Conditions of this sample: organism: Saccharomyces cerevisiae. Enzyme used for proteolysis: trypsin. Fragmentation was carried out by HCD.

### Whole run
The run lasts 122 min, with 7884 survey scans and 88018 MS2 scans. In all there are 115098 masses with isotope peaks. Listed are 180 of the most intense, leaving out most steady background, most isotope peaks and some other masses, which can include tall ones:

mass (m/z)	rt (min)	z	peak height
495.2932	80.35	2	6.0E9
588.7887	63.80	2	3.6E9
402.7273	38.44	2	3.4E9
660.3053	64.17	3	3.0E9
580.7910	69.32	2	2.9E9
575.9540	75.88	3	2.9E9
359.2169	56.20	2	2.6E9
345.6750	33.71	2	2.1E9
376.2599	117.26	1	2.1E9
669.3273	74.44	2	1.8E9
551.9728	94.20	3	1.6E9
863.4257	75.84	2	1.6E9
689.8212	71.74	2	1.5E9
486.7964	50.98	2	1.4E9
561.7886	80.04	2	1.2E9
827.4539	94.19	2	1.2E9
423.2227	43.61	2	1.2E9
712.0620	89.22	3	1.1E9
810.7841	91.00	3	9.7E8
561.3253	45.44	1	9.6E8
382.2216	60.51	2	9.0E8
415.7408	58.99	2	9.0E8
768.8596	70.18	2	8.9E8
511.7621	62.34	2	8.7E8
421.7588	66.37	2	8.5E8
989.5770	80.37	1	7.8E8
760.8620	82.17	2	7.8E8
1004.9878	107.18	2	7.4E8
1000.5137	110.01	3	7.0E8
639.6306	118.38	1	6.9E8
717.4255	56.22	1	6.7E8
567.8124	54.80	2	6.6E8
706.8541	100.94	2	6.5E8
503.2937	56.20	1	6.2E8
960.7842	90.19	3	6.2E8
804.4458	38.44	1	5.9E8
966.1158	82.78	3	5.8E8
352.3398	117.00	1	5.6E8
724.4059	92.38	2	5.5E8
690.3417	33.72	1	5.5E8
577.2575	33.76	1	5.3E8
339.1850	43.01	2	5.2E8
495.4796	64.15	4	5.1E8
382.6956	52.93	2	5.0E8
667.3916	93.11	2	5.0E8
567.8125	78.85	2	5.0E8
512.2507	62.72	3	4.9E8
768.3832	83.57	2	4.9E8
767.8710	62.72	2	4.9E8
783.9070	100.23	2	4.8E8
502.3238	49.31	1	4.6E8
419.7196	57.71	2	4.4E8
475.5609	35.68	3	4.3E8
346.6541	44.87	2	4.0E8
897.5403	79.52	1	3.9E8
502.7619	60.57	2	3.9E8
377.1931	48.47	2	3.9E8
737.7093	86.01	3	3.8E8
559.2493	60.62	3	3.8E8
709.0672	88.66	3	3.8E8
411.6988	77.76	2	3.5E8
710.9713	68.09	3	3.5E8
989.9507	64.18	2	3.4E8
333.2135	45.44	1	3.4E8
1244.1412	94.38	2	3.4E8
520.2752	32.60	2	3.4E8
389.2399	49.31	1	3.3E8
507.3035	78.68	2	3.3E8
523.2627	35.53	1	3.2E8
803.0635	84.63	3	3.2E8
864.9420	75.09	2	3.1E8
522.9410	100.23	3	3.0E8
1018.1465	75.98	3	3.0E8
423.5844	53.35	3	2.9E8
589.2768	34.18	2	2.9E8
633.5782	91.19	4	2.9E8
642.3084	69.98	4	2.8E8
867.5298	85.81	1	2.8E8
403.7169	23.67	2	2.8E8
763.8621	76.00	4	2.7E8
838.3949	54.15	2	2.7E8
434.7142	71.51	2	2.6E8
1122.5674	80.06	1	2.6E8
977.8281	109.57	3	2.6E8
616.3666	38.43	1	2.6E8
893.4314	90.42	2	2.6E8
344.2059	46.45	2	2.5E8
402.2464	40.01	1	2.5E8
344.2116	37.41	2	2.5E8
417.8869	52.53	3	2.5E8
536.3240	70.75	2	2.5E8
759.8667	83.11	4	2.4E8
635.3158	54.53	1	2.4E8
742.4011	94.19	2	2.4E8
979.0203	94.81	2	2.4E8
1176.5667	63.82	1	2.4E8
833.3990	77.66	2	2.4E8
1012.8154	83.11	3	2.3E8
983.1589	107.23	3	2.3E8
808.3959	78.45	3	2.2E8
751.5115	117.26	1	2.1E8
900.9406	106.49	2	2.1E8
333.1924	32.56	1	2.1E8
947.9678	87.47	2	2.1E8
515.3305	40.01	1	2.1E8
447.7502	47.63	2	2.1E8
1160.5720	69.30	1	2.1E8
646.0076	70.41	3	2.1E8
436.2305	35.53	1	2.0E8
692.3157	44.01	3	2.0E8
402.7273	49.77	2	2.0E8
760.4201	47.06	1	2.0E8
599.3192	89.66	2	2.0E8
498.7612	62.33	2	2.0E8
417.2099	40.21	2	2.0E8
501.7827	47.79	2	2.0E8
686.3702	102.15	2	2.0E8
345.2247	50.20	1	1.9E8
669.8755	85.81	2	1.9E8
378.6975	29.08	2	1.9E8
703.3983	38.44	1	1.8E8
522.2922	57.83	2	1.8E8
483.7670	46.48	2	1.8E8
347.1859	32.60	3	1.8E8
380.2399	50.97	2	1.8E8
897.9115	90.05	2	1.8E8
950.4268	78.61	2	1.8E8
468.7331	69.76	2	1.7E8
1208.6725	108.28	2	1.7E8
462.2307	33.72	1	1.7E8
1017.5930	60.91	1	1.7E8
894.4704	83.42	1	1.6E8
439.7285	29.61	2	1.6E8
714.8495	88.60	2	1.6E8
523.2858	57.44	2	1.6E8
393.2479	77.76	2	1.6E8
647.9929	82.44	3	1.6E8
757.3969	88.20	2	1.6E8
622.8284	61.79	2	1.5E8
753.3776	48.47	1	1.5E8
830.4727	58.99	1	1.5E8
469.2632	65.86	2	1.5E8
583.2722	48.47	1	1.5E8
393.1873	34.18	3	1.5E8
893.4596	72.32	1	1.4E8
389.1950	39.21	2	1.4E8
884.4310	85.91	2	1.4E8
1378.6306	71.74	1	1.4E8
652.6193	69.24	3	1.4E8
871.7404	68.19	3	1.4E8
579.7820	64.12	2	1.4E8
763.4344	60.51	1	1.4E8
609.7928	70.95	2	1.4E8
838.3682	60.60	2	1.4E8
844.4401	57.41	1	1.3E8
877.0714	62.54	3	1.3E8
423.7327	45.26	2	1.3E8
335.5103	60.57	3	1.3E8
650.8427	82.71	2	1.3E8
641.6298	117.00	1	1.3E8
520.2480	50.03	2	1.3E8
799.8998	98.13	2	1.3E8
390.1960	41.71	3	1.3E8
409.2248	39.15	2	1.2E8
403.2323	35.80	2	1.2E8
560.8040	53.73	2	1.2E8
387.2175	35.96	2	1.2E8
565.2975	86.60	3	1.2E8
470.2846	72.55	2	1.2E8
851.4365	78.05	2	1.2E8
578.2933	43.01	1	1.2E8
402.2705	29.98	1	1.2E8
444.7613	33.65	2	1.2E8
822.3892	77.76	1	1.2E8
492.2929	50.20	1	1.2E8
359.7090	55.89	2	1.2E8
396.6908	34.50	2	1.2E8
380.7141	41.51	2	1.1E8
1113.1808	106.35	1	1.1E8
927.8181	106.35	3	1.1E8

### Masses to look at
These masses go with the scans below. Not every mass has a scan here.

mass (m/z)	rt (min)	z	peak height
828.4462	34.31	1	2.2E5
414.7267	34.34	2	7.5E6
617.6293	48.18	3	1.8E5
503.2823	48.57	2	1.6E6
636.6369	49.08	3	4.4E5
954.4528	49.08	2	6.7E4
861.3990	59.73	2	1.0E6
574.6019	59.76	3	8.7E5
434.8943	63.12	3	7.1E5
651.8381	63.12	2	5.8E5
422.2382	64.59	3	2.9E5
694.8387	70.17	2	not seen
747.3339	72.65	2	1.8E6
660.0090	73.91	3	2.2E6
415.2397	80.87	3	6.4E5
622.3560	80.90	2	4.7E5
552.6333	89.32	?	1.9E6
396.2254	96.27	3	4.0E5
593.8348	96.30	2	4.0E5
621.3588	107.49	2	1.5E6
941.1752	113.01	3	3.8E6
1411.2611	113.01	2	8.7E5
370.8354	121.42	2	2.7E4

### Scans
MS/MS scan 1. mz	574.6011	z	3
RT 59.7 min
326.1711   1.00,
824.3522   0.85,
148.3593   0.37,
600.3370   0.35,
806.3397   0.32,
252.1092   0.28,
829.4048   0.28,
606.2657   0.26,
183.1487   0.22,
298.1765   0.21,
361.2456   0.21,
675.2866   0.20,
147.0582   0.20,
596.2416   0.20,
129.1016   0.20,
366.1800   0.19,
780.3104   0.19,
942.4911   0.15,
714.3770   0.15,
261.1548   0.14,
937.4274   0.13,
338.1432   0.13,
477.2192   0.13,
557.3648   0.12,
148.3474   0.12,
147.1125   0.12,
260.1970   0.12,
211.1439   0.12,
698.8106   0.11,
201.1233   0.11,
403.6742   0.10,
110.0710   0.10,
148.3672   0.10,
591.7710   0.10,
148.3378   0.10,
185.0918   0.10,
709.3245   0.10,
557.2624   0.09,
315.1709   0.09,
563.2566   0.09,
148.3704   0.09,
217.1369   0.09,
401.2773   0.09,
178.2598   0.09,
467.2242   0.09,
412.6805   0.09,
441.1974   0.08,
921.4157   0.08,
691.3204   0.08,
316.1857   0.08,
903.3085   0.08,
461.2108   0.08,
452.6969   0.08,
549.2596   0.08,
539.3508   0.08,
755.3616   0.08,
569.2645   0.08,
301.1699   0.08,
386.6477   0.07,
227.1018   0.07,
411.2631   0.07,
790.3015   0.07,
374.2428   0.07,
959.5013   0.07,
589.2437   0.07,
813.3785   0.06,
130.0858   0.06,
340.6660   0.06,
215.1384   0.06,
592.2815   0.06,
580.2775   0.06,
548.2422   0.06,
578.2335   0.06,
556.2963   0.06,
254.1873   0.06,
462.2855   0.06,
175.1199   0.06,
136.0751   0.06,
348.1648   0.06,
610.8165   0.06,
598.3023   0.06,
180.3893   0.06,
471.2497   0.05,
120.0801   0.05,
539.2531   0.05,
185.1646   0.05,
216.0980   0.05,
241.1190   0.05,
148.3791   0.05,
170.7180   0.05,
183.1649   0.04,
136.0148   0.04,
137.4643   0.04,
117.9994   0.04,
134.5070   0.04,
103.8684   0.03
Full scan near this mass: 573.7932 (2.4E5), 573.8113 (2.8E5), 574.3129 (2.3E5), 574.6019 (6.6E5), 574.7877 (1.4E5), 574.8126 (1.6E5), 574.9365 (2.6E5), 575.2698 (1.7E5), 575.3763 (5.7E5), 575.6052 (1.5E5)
Sequences that fit: {"HNPQEC[+71.0371]LDNPELNK": 0.90}
Ion assignments:
ion	m/z
y(5)+	600.3370
b(2)+	252.1092
y(7)+	829.4048
b(5)+	606.2657
y(1)-H2O+	129.1016
b(6)+	780.3104
y(8)+	942.4911
y(6)+	714.3770
y(2)+	261.1548
b(4)+	477.2192
y(1)+	147.1125
imm H	110.0710
y(3)+	374.2428
b(5)-NH3+	589.2437
y(1)-NH3+	130.0858

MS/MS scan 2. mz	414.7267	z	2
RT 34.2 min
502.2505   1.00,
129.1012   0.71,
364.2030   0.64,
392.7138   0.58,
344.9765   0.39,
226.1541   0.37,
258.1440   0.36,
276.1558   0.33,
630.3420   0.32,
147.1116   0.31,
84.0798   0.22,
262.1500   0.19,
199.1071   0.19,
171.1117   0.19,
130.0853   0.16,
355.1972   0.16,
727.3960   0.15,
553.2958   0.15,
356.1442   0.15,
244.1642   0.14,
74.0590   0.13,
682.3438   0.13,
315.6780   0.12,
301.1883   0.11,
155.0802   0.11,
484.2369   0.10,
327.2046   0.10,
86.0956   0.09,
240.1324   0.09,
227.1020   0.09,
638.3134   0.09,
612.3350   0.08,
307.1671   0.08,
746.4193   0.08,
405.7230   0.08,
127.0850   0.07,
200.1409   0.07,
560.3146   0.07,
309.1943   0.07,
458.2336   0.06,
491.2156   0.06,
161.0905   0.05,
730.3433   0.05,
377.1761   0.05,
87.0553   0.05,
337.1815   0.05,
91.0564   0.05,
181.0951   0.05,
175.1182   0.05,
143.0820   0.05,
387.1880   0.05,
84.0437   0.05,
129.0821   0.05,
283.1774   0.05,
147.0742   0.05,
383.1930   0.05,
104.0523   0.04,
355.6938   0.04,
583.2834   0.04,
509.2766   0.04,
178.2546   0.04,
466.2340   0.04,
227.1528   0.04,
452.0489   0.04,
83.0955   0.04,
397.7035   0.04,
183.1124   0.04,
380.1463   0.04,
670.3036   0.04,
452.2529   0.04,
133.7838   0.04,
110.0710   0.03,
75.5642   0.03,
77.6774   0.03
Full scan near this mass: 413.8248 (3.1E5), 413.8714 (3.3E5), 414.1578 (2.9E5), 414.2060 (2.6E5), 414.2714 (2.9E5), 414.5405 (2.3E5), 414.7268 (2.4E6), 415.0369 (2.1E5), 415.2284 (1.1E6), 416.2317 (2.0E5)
Sequences that fit: {"TPKPEEK": 0.95}
Ion assignments:
ion	m/z
y(4)+	502.2505
y(1)-H2O+	129.1012
y(6)++	364.2030
internal-PK	226.1541
y(2)-H2O+	258.1440
y(2)+	276.1558
y(5)+	630.3420
y(1)+	147.1116
imm K-NH3	84.0798
b(2)+	199.1071
a(2)+	171.1117
y(1)-NH3+	130.0853
y(6)-H2O++	355.1972
y(6)+	727.3960
b(5)+	553.2958
internal-PEE	356.1442
a(1)+	74.0590
b(6)+	682.3438
y(5)++	315.6780
y(4)-H2O+	484.2369
b(3)+	327.2046
internal-PE	227.1020
y(5)-H2O+	612.3350
y(5)-NH3++	307.1671
precursor-H2O++	405.7230
b(3)-H2O+	309.1943
b(2)-H2O+	181.0951
y(3)-H2O+	387.1880
imm E-H2O	84.0437
y(6)-NH3++	355.6938
internal-PKPE	452.2529

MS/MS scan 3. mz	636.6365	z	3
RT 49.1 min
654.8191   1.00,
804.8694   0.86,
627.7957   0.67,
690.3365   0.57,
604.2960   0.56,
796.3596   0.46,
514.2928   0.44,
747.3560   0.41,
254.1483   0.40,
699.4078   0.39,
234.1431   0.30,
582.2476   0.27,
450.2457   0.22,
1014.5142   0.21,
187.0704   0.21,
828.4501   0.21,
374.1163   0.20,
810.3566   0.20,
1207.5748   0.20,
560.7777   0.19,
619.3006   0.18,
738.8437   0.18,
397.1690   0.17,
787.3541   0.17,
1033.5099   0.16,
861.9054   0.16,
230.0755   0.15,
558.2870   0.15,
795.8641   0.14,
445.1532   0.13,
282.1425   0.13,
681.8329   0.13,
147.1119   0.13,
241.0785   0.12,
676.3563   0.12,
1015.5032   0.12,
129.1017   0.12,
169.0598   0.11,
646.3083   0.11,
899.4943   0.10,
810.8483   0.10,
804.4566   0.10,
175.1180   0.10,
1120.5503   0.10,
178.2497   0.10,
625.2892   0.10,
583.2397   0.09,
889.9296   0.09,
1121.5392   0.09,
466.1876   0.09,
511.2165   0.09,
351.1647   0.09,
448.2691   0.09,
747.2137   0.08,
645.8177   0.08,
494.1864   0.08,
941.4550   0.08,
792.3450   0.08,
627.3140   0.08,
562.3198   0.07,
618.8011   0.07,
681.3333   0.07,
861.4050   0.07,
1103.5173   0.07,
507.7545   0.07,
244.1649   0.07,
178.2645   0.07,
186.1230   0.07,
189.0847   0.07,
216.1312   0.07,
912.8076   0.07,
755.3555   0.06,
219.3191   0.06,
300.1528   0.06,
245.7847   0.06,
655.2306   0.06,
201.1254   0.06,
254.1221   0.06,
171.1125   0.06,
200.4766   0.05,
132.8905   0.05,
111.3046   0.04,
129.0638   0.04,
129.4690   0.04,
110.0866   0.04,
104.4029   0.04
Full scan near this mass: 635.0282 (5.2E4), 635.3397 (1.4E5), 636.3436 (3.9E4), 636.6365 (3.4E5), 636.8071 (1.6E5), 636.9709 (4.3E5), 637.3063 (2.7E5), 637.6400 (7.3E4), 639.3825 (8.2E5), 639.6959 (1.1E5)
Sequences that fit: {"EGIDNATSSNDKNNTLSK": 0.99}
Ion assignments:
ion	m/z
y(12)++	654.8191
y(15)++	804.8694
y(13)++	690.3365
y(11)++	604.2960
y(15)-NH3++	796.3596
y(14)++	747.3560
y(2)+	234.1431
b(6)-H2O+	582.2476
b(2)+	187.0704
y(11)+	1207.5748
y(10)++	560.7777
y(14)-NH3++	738.8437
b(4)-H2O+	397.1690
y(9)+	1033.5099
internal-DN	230.0755
y(15)-H2O++	795.8641
b(3)-H2O+	282.1425
y(1)+	147.1119
y(6)+	676.3563
y(9)-H2O+	1015.5032
y(1)-H2O+	129.1017
b(2)-H2O+	169.0598
y(12)-NH3++	646.3083
y(7)+	804.4566
y(10)+	1120.5503
y(17)++	889.9296
b(5)-H2O+	511.2165
y(4)+	448.2691
y(12)-H2O++	645.8177
y(5)+	562.3198
y(13)-H2O++	681.3333
y(16)++	861.4050
y(10)-NH3+	1103.5173
internal-TS	189.0847
y(2)-H2O+	216.1312
b(3)+	300.1528
internal-GI	171.1125

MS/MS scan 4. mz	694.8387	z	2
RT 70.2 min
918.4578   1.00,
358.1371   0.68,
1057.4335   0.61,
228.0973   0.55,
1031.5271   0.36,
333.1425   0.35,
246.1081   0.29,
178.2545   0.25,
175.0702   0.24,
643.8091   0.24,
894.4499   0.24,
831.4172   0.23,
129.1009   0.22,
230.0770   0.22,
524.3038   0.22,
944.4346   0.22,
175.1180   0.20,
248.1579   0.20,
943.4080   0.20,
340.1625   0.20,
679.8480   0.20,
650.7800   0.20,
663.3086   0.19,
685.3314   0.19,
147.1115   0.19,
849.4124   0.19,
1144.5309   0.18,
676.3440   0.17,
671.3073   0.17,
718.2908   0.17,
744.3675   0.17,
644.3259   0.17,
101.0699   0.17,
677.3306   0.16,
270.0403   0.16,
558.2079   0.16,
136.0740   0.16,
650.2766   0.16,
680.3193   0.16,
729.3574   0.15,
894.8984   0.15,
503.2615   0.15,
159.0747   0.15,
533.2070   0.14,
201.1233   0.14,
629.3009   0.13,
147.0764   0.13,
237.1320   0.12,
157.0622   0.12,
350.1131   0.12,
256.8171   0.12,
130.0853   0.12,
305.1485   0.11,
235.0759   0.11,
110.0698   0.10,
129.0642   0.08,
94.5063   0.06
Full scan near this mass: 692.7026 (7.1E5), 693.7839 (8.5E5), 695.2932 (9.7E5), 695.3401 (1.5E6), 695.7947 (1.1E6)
Sequences that fit: {"NDQISSGYYITK": 0.99}
Ion assignments:
ion	m/z
y(8)+	918.4578
b(3)+	358.1371
y(9)+	1031.5271
y(7)+	831.4172
y(1)-H2O+	129.1009
b(2)+	230.0770
y(4)+	524.3038
y(2)+	248.1579
y(1)+	147.1115
imm Q	101.0699
imm Y	136.0740
y(11)-NH3++	629.3009
y(1)-NH3+	130.0853

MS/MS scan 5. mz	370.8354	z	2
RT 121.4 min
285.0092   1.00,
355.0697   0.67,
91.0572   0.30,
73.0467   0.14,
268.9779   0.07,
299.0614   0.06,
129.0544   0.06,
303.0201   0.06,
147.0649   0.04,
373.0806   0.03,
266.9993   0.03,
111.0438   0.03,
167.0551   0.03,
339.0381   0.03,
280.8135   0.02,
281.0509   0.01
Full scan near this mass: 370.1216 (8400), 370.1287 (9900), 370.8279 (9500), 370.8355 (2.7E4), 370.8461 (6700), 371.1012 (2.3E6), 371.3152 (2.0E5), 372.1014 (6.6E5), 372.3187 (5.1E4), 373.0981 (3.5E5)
Sequences that fit: none found

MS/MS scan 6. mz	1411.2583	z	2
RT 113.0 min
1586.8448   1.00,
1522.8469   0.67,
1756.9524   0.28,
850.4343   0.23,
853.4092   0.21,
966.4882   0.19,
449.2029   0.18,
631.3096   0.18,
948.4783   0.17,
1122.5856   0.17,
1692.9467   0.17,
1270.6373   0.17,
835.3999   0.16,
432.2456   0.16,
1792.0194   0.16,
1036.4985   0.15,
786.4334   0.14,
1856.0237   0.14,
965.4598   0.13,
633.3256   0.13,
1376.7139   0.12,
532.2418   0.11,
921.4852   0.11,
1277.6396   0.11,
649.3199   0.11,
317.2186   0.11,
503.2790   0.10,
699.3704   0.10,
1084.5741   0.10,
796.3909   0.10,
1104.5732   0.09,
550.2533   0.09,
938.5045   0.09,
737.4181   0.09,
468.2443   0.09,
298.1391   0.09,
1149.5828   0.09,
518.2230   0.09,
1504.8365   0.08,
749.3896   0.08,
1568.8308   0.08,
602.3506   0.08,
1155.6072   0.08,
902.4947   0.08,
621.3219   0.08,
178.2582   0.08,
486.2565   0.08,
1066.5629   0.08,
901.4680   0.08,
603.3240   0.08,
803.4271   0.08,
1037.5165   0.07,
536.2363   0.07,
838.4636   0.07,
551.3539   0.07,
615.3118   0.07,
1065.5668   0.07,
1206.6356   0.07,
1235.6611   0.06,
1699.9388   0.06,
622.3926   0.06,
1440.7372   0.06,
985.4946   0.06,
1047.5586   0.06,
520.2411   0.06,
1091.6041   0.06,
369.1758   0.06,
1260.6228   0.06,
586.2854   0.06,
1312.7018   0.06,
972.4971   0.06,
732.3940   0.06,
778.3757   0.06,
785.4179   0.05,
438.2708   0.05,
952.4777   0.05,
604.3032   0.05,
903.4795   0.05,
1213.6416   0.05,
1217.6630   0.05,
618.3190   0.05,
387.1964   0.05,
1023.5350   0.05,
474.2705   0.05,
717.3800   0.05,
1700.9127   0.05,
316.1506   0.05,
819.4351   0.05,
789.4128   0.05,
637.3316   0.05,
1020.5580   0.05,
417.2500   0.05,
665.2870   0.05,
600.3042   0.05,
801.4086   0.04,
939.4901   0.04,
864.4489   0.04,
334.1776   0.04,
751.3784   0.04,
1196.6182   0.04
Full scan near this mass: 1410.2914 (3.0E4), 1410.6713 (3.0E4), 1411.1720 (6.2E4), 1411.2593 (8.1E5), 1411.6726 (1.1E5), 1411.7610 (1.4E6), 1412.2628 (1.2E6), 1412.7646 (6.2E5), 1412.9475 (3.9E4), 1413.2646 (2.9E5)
Sequences that fit: {"YGIDTVFGIVGIPIVQLADTM(+15.99)VAN(+0.98)GIK": 0.98}
Ion assignments:
ion	m/z
y(15)+	1586.8448
y(15)-CH4SO+	1522.8469
y(17)+	1756.9524
y(8)+	850.4343
b(8)+	853.4092
b(9)+	966.4882
b(4)+	449.2029
b(6)-H2O+	631.3096
b(9)-H2O+	948.4783
b(11)+	1122.5856
y(17)-CH4SO+	1692.9467
b(8)-H2O+	835.3999
y(4)+	432.2456
y(18)-CH4SO+	1792.0194
y(10)+	1036.4985
y(8)-CH4SO+	786.4334
y(18)+	1856.0237
y(9)+	965.4598
y(13)+	1376.7139
b(5)-H2O+	532.2418
y(12)+	1277.6396
b(6)+	649.3199
y(3)+	317.2186
y(5)+	503.2790
b(7)+	796.3909
b(11)-H2O+	1104.5732
b(5)+	550.2533
a(9)+	938.5045
internal-DTV-H2O	298.1391
y(11)+	1149.5828
y(7)+	749.3896
y(15)-H2O+	1568.8308
y(6)+	602.3506
a(6)+	621.3219
y(5)-NH3+	486.2565
b(10)+ iso1	1066.5629
y(9)-CH4SO+	901.4680
internal-PIVQL	551.3539
b(10)+	1065.5668
b(12)+	1235.6611
y(16)+	1699.9388
internal-PIVQLA	622.3926
b(10)-H2O+	1047.5586
y(12)-NH3+	1260.6228
y(10)-CH4SO+	972.4971
b(7)-H2O+	778.3757
y(15)-NH3++	785.4179
internal-PIVQ	438.2708
y(12)-CH4SO+	1213.6416
b(12)-H2O+	1217.6630
internal-DTV	316.1506
internal-VFGI	417.2500
b(3)+	334.1776

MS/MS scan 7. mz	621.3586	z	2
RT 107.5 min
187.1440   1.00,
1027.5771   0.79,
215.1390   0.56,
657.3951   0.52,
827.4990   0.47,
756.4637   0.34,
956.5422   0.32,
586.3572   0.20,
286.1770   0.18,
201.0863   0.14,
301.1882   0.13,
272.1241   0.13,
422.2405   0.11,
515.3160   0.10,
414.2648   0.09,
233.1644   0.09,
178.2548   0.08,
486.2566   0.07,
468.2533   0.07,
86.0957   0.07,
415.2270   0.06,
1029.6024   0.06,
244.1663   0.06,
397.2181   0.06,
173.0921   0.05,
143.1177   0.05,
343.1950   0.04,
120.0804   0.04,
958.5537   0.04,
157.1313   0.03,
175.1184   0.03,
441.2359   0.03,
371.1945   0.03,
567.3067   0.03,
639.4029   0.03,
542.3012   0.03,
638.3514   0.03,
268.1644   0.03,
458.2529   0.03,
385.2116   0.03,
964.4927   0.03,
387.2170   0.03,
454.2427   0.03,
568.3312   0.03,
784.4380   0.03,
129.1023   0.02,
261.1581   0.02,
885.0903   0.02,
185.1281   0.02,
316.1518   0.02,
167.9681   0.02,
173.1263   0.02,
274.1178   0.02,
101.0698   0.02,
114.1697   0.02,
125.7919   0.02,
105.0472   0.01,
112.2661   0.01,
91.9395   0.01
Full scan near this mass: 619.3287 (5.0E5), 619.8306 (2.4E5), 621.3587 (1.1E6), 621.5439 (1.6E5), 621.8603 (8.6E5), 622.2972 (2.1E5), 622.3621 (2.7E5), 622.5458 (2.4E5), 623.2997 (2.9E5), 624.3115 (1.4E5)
Sequences that fit: {"TLAEAVAATLGPK": 0.99}
Ion assignments:
ion	m/z
a(2)+	187.1440
y(11)+	1027.5771
b(2)+	215.1390
y(7)+	657.3951
y(9)+	827.4990
y(8)+	756.4637
y(10)+	956.5422
y(6)+	586.3572
b(3)+	286.1770
internal-AE	201.0863
y(3)+	301.1882
internal-AEA	272.1241
y(5)+	515.3160
b(5)+	486.2566
imm L/I	86.0957
y(2)+	244.1663
internal-AT	173.0921
internal-AEAV	371.1945
b(7)-H2O+	638.3514
b(3)-H2O+	268.1644
internal-LAEA	385.2116
y(1)-H2O+	129.1023
internal-LA	185.1281

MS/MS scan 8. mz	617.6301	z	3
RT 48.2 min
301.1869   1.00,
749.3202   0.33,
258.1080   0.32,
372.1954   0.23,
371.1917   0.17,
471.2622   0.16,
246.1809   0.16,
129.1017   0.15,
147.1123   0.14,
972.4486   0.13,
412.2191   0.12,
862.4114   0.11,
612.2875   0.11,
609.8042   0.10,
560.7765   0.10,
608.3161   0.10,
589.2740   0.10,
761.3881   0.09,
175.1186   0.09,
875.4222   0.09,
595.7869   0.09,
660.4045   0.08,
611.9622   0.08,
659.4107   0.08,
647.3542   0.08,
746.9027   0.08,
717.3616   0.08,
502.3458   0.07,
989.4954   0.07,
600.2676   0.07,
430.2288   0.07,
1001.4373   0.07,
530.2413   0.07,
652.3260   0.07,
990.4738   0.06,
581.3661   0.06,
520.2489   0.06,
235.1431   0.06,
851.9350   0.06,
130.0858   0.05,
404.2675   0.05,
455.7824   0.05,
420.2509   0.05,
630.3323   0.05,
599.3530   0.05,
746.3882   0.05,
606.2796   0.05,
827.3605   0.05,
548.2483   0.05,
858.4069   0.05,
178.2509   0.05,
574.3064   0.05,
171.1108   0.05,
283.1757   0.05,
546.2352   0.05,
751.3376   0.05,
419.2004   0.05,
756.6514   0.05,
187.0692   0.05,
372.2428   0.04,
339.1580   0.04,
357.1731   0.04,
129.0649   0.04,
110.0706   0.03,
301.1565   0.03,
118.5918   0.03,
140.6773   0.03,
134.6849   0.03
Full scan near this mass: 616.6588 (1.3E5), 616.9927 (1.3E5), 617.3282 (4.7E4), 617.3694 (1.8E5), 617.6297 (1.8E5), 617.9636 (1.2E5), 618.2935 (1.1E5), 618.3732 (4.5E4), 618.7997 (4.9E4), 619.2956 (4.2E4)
Sequences that fit: {"RFDESNINNNNETKR": 0.99}
Ion assignments:
ion	m/z
b(6)+	749.3202
y(6)-H2O++	372.1954
y(8)-NH3+	972.4486
b(7)+	862.4114
y(6)+	761.3881
y(1)+	175.1186
y(7)+	875.4222
precursor-NH3+++	611.9622
y(5)+	647.3542
y(8)+	989.4954
b(4)-H2O+	530.2413
y(11)++	652.3260
y(3)+	404.2675
y(5)-NH3+	630.3323
b(4)+	548.2483
y(7)-NH3+	858.4069
b(3)+	419.2004

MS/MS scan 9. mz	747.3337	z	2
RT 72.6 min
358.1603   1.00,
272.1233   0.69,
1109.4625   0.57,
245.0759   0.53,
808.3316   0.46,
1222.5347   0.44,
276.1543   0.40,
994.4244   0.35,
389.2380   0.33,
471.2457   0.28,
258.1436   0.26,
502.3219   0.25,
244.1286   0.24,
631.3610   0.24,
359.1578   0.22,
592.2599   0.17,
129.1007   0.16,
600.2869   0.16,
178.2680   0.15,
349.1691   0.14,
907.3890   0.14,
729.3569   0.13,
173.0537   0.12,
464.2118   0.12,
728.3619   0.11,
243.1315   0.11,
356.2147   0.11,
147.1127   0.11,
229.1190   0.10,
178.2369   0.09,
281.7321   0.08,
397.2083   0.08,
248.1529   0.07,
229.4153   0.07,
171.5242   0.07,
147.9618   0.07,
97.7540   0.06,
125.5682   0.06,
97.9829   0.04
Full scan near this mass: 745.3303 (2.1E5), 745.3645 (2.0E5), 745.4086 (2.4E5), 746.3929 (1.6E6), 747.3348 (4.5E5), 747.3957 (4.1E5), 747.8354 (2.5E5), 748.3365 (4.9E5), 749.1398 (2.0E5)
Sequences that fit: {"DGVLDSVTDQDSKD": 0.99}
Ion assignments:
ion	m/z
b(3)+	272.1233
y(10)+	1109.4625
y(7)+	808.3316
y(11)+	1222.5347
y(9)+	994.4244
a(3)+	244.1286
y(5)+	592.2599
y(3)+	349.1691
y(8)+	907.3890
b(2)+	173.0537

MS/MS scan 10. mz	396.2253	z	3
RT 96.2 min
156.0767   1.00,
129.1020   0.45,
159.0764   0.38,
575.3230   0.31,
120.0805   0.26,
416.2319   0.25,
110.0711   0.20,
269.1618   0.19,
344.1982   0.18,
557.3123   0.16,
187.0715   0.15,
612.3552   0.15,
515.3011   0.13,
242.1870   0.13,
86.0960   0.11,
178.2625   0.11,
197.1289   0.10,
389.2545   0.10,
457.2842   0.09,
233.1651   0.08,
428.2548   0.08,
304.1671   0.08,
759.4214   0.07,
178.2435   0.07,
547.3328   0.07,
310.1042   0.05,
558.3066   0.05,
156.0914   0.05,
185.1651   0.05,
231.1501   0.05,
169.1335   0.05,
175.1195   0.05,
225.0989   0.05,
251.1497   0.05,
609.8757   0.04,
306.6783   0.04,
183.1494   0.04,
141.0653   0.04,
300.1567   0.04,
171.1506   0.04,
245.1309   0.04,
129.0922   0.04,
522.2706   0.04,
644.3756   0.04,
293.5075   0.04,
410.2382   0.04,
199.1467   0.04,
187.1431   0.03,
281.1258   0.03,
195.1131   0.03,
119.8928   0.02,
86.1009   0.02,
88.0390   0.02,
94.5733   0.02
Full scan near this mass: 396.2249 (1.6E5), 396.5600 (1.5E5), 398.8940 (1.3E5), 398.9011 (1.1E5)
Sequences that fit: {"DAIKFPVFIH": 0.99}
Ion assignments:
ion	m/z
y(1)+	156.0767
a(2)+	159.0764
b(5)+	575.3230
imm F	120.0805
y(3)+	416.2319
imm H	110.0711
y(2)+	269.1618
internal-FPV	344.1982
b(5)-H2O+	557.3123
b(2)+	187.0715
y(5)+	612.3552
y(4)+	515.3011
internal-IK	242.1870
imm L/I	86.0960
internal-PV	197.1289
internal-IKF	389.2545
internal-PVFI	457.2842
b(4)+	428.2548
y(6)+	759.4214
internal-PV-CO	169.1335
y(2)-H2O+	251.1497
y(5)++	306.6783
b(3)+	300.1567
internal-FP	245.1309
b(4)-H2O+	410.2382
a(1)+	88.0390

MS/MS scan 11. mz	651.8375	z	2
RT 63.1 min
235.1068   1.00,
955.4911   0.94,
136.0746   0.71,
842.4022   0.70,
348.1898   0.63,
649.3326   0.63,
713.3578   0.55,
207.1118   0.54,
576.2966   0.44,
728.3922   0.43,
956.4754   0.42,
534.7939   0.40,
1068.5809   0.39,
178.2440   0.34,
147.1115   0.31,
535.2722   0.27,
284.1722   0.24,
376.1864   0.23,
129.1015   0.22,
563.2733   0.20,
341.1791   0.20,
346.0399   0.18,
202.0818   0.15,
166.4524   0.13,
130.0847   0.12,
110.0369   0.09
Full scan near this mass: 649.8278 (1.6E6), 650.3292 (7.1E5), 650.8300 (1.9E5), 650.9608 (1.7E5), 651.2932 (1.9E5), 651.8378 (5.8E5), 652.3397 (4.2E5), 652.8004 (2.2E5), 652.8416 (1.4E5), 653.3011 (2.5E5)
Sequences that fit: {"AYIIEHSINDK": 0.99}
Ion assignments:
ion	m/z
b(2)+	235.1068
y(8)+	955.4911
imm Y	136.0746
y(7)+	842.4022
b(3)+	348.1898
y(6)+	713.3578
a(2)+	207.1118
y(5)+	576.2966
y(9)++	534.7939
y(9)+	1068.5809
y(1)+	147.1115
y(3)+	376.1864
y(1)-H2O+	129.1015
y(1)-NH3+	130.0847

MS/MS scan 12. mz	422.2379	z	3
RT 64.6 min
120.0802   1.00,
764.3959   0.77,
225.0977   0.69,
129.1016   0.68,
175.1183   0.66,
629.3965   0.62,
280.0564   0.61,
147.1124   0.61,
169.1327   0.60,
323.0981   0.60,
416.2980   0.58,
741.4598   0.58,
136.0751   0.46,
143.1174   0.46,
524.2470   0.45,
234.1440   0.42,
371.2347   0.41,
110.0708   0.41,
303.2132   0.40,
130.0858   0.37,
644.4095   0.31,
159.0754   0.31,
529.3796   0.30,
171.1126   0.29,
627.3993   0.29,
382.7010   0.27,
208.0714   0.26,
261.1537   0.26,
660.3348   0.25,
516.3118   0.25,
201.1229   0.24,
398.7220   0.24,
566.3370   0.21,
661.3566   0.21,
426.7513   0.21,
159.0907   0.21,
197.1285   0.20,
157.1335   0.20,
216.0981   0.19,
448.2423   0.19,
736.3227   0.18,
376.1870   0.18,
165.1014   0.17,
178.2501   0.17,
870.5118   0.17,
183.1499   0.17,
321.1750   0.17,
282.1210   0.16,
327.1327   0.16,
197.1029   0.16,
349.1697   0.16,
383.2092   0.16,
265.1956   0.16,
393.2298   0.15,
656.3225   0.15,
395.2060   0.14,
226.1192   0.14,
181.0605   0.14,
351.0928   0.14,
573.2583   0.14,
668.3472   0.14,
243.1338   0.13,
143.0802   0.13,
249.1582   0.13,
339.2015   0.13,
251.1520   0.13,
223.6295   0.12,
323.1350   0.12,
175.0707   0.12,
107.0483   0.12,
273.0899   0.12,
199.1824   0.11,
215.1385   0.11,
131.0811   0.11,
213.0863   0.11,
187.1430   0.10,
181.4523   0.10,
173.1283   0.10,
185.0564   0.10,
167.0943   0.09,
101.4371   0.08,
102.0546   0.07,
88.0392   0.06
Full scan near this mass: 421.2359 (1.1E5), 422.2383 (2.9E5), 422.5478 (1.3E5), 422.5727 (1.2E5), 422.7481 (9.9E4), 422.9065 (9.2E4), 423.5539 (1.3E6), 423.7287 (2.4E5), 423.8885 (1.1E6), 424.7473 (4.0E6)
Sequences that fit: {"SHGLEPDLLKR": 0.99}
Ion assignments:
ion	m/z
b(2)+	225.0977
y(1)+	175.1183
y(3)+	416.2980
y(6)+	741.4598
b(5)+	524.2470
y(6)++	371.2347
imm H	110.0708
y(2)+	303.2132
y(5)+	644.4095
y(4)+	529.3796
y(7)-H2O++	426.7513
b(7)+	736.3227
y(7)+	870.5118
b(3)+	282.1210
a(2)+	197.1029
y(4)++	265.1956
y(10)+++	393.2298
b(4)+	395.2060
imm E	102.0546
imm D	88.0392

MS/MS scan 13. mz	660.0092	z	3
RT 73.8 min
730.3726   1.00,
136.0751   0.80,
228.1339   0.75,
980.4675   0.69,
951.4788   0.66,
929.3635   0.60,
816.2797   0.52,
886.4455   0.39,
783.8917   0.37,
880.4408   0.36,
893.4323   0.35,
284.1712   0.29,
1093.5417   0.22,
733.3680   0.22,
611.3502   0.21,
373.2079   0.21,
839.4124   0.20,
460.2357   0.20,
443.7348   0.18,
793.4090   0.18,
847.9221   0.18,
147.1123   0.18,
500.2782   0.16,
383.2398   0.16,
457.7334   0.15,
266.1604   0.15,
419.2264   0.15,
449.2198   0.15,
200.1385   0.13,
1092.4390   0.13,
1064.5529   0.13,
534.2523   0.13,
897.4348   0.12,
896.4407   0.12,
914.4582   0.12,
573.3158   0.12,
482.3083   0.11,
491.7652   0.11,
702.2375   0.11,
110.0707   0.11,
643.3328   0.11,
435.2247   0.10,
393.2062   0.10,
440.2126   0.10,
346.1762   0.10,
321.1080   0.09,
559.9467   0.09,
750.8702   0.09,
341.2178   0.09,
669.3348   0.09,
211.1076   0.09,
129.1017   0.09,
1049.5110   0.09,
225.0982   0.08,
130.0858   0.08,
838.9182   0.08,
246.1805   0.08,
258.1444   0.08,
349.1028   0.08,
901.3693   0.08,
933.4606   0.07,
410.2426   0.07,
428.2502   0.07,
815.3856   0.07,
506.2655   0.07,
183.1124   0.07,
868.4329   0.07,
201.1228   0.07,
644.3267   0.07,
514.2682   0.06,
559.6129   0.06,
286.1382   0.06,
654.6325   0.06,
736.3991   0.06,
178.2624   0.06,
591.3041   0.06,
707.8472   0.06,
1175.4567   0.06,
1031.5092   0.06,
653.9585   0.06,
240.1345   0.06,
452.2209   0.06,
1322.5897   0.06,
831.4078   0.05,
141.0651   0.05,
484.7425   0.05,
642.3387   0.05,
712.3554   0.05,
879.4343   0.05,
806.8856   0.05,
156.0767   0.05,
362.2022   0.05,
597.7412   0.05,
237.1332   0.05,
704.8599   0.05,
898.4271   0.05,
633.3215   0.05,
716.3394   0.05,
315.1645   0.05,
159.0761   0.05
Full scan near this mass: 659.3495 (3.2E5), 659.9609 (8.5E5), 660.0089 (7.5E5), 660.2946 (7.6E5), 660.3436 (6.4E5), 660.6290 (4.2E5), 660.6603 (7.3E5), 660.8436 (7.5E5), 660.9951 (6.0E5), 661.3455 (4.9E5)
Sequences that fit: {"K(+42.01)GSKEDNLIASGYLSPEK": 0.60, "(+42.01)-KGSKEDNLIASGYLSPEK": 0.25}
Ion assignments (best match):
ion	m/z
imm Y	136.0751
b(2)+	228.1339
y(9)+	951.4788
y(8)+	880.4408
y(3)+	373.2079
y(4)+	460.2357
y(7)+	793.4090
y(1)+	147.1123
b(8)++	457.7334
b(8)-NH3++	449.2198
a(2)+	200.1385
y(10)+	1064.5529
b(8)-NH3+	897.4348
b(8)-H2O+	896.4407
b(8)+	914.4582
y(5)+	573.3158
internal-NLI	341.2178
b(2)-NH3+	211.1076
y(1)-H2O+	129.1017
y(1)-NH3+	130.0858
y(2)-H2O+	258.1444
y(9)-H2O+	933.4606
b(9)++	514.2682
y(6)+	736.3991
b(3)+	315.1645

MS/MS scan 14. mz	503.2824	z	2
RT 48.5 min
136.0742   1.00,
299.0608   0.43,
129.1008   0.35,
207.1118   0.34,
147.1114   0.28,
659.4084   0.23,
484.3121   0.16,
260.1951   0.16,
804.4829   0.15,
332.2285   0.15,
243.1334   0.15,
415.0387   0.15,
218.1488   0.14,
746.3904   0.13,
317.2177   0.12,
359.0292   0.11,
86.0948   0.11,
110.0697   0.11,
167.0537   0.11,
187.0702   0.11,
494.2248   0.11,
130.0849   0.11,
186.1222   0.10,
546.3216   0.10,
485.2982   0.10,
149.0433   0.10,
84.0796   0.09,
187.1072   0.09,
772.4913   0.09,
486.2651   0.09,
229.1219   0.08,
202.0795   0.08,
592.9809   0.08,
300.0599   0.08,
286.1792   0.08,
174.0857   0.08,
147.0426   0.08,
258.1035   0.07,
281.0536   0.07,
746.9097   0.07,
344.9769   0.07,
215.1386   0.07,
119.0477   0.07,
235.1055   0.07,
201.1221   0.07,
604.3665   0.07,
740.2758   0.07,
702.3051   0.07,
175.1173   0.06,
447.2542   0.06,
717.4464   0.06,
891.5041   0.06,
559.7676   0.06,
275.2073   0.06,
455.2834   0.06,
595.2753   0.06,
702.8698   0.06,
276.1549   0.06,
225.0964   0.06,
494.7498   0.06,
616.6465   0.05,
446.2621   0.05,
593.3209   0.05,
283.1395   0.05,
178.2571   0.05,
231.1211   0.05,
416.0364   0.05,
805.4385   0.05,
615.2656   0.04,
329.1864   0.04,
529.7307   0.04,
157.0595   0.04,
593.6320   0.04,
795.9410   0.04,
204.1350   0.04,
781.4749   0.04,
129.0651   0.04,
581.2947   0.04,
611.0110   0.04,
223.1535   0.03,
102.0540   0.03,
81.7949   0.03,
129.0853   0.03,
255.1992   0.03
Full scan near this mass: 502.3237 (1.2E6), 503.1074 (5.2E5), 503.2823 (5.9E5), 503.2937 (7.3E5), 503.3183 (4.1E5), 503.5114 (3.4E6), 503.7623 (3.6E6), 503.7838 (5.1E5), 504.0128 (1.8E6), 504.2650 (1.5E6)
Sequences that fit: {"NSSLSELKK": 0.90}
Ion assignments:
ion	m/z
y(1)-H2O+	129.1008
y(1)+	147.1114
y(7)+	804.4829
imm L/I	86.0948
y(1)-NH3+	130.0849
imm K-NH3	84.0796
b(2)+	202.0795
a(2)+	174.0857
y(5)+	604.3665
y(6)+	717.4464
y(8)+	891.5041
y(2)+	275.2073
y(8)++	446.2621
imm E	102.0540

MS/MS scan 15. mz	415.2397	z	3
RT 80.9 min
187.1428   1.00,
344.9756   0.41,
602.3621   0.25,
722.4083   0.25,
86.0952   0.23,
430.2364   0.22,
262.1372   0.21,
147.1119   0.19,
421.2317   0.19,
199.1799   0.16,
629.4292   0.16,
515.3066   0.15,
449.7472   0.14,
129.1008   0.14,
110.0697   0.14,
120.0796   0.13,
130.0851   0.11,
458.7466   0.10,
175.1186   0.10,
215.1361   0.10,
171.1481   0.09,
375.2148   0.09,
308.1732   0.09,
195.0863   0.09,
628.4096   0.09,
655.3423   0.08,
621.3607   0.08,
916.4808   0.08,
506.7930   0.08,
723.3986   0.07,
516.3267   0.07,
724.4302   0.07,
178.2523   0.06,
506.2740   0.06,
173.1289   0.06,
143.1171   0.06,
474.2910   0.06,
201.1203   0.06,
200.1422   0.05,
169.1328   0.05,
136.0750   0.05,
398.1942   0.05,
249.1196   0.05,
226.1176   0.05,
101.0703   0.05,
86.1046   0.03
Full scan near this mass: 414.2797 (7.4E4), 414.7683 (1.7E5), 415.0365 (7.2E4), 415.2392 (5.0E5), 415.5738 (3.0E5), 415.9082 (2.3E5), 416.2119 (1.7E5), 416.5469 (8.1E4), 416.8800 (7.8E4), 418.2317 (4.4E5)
Sequences that fit: {"TILGHTFVLDK": 0.99}
Ion assignments:
ion	m/z
a(2)+	187.1428
y(6)+	722.4083
imm L/I	86.0952
y(7)++	430.2364
y(2)+	262.1372
y(1)+	147.1119
y(7)-H2O++	421.2317
y(8)-H2O++	449.7472
y(1)-H2O+	129.1008
imm H	110.0697
imm F	120.0796
y(1)-NH3+	130.0851
y(8)++	458.7466
b(2)+	215.1361
internal-LGH	308.1732
internal-GH	195.0863
y(5)+	621.3607
y(8)+	916.4808
y(4)+	474.2910

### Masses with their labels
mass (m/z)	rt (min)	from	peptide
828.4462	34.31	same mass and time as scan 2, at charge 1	TPKPEEK
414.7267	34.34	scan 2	TPKPEEK
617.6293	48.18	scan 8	RFDESNINNNNETKR
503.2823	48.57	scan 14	NSSLSELKK
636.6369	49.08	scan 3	EGIDNATSSNDKNNTLSK
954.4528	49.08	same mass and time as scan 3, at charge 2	EGIDNATSSNDKNNTLSK
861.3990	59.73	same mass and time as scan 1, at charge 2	HNPQEC[+71.0371]LDNPELNK
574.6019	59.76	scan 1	HNPQEC[+71.0371]LDNPELNK
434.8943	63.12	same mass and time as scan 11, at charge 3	AYIIEHSINDK
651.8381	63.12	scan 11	AYIIEHSINDK
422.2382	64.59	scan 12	SHGLEPDLLKR
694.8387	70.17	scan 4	NDQISSGYYITK
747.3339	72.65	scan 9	DGVLDSVTDQDSKD
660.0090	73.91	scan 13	K(+42.01)GSKEDNLIASGYLSPEK (site uncertain)
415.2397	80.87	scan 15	TILGHTFVLDK
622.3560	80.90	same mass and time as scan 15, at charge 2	TILGHTFVLDK
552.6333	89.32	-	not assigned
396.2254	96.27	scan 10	DAIKFPVFIH
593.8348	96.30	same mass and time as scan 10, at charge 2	DAIKFPVFIH
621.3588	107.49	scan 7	TLAEAVAATLGPK
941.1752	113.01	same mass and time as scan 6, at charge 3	YGIDTVFGIVGIPIVQLADTM(+15.99)VAN(+0.98)GIK
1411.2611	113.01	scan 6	YGIDTVFGIVGIPIVQLADTM(+15.99)VAN(+0.98)GIK
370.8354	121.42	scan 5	not assigned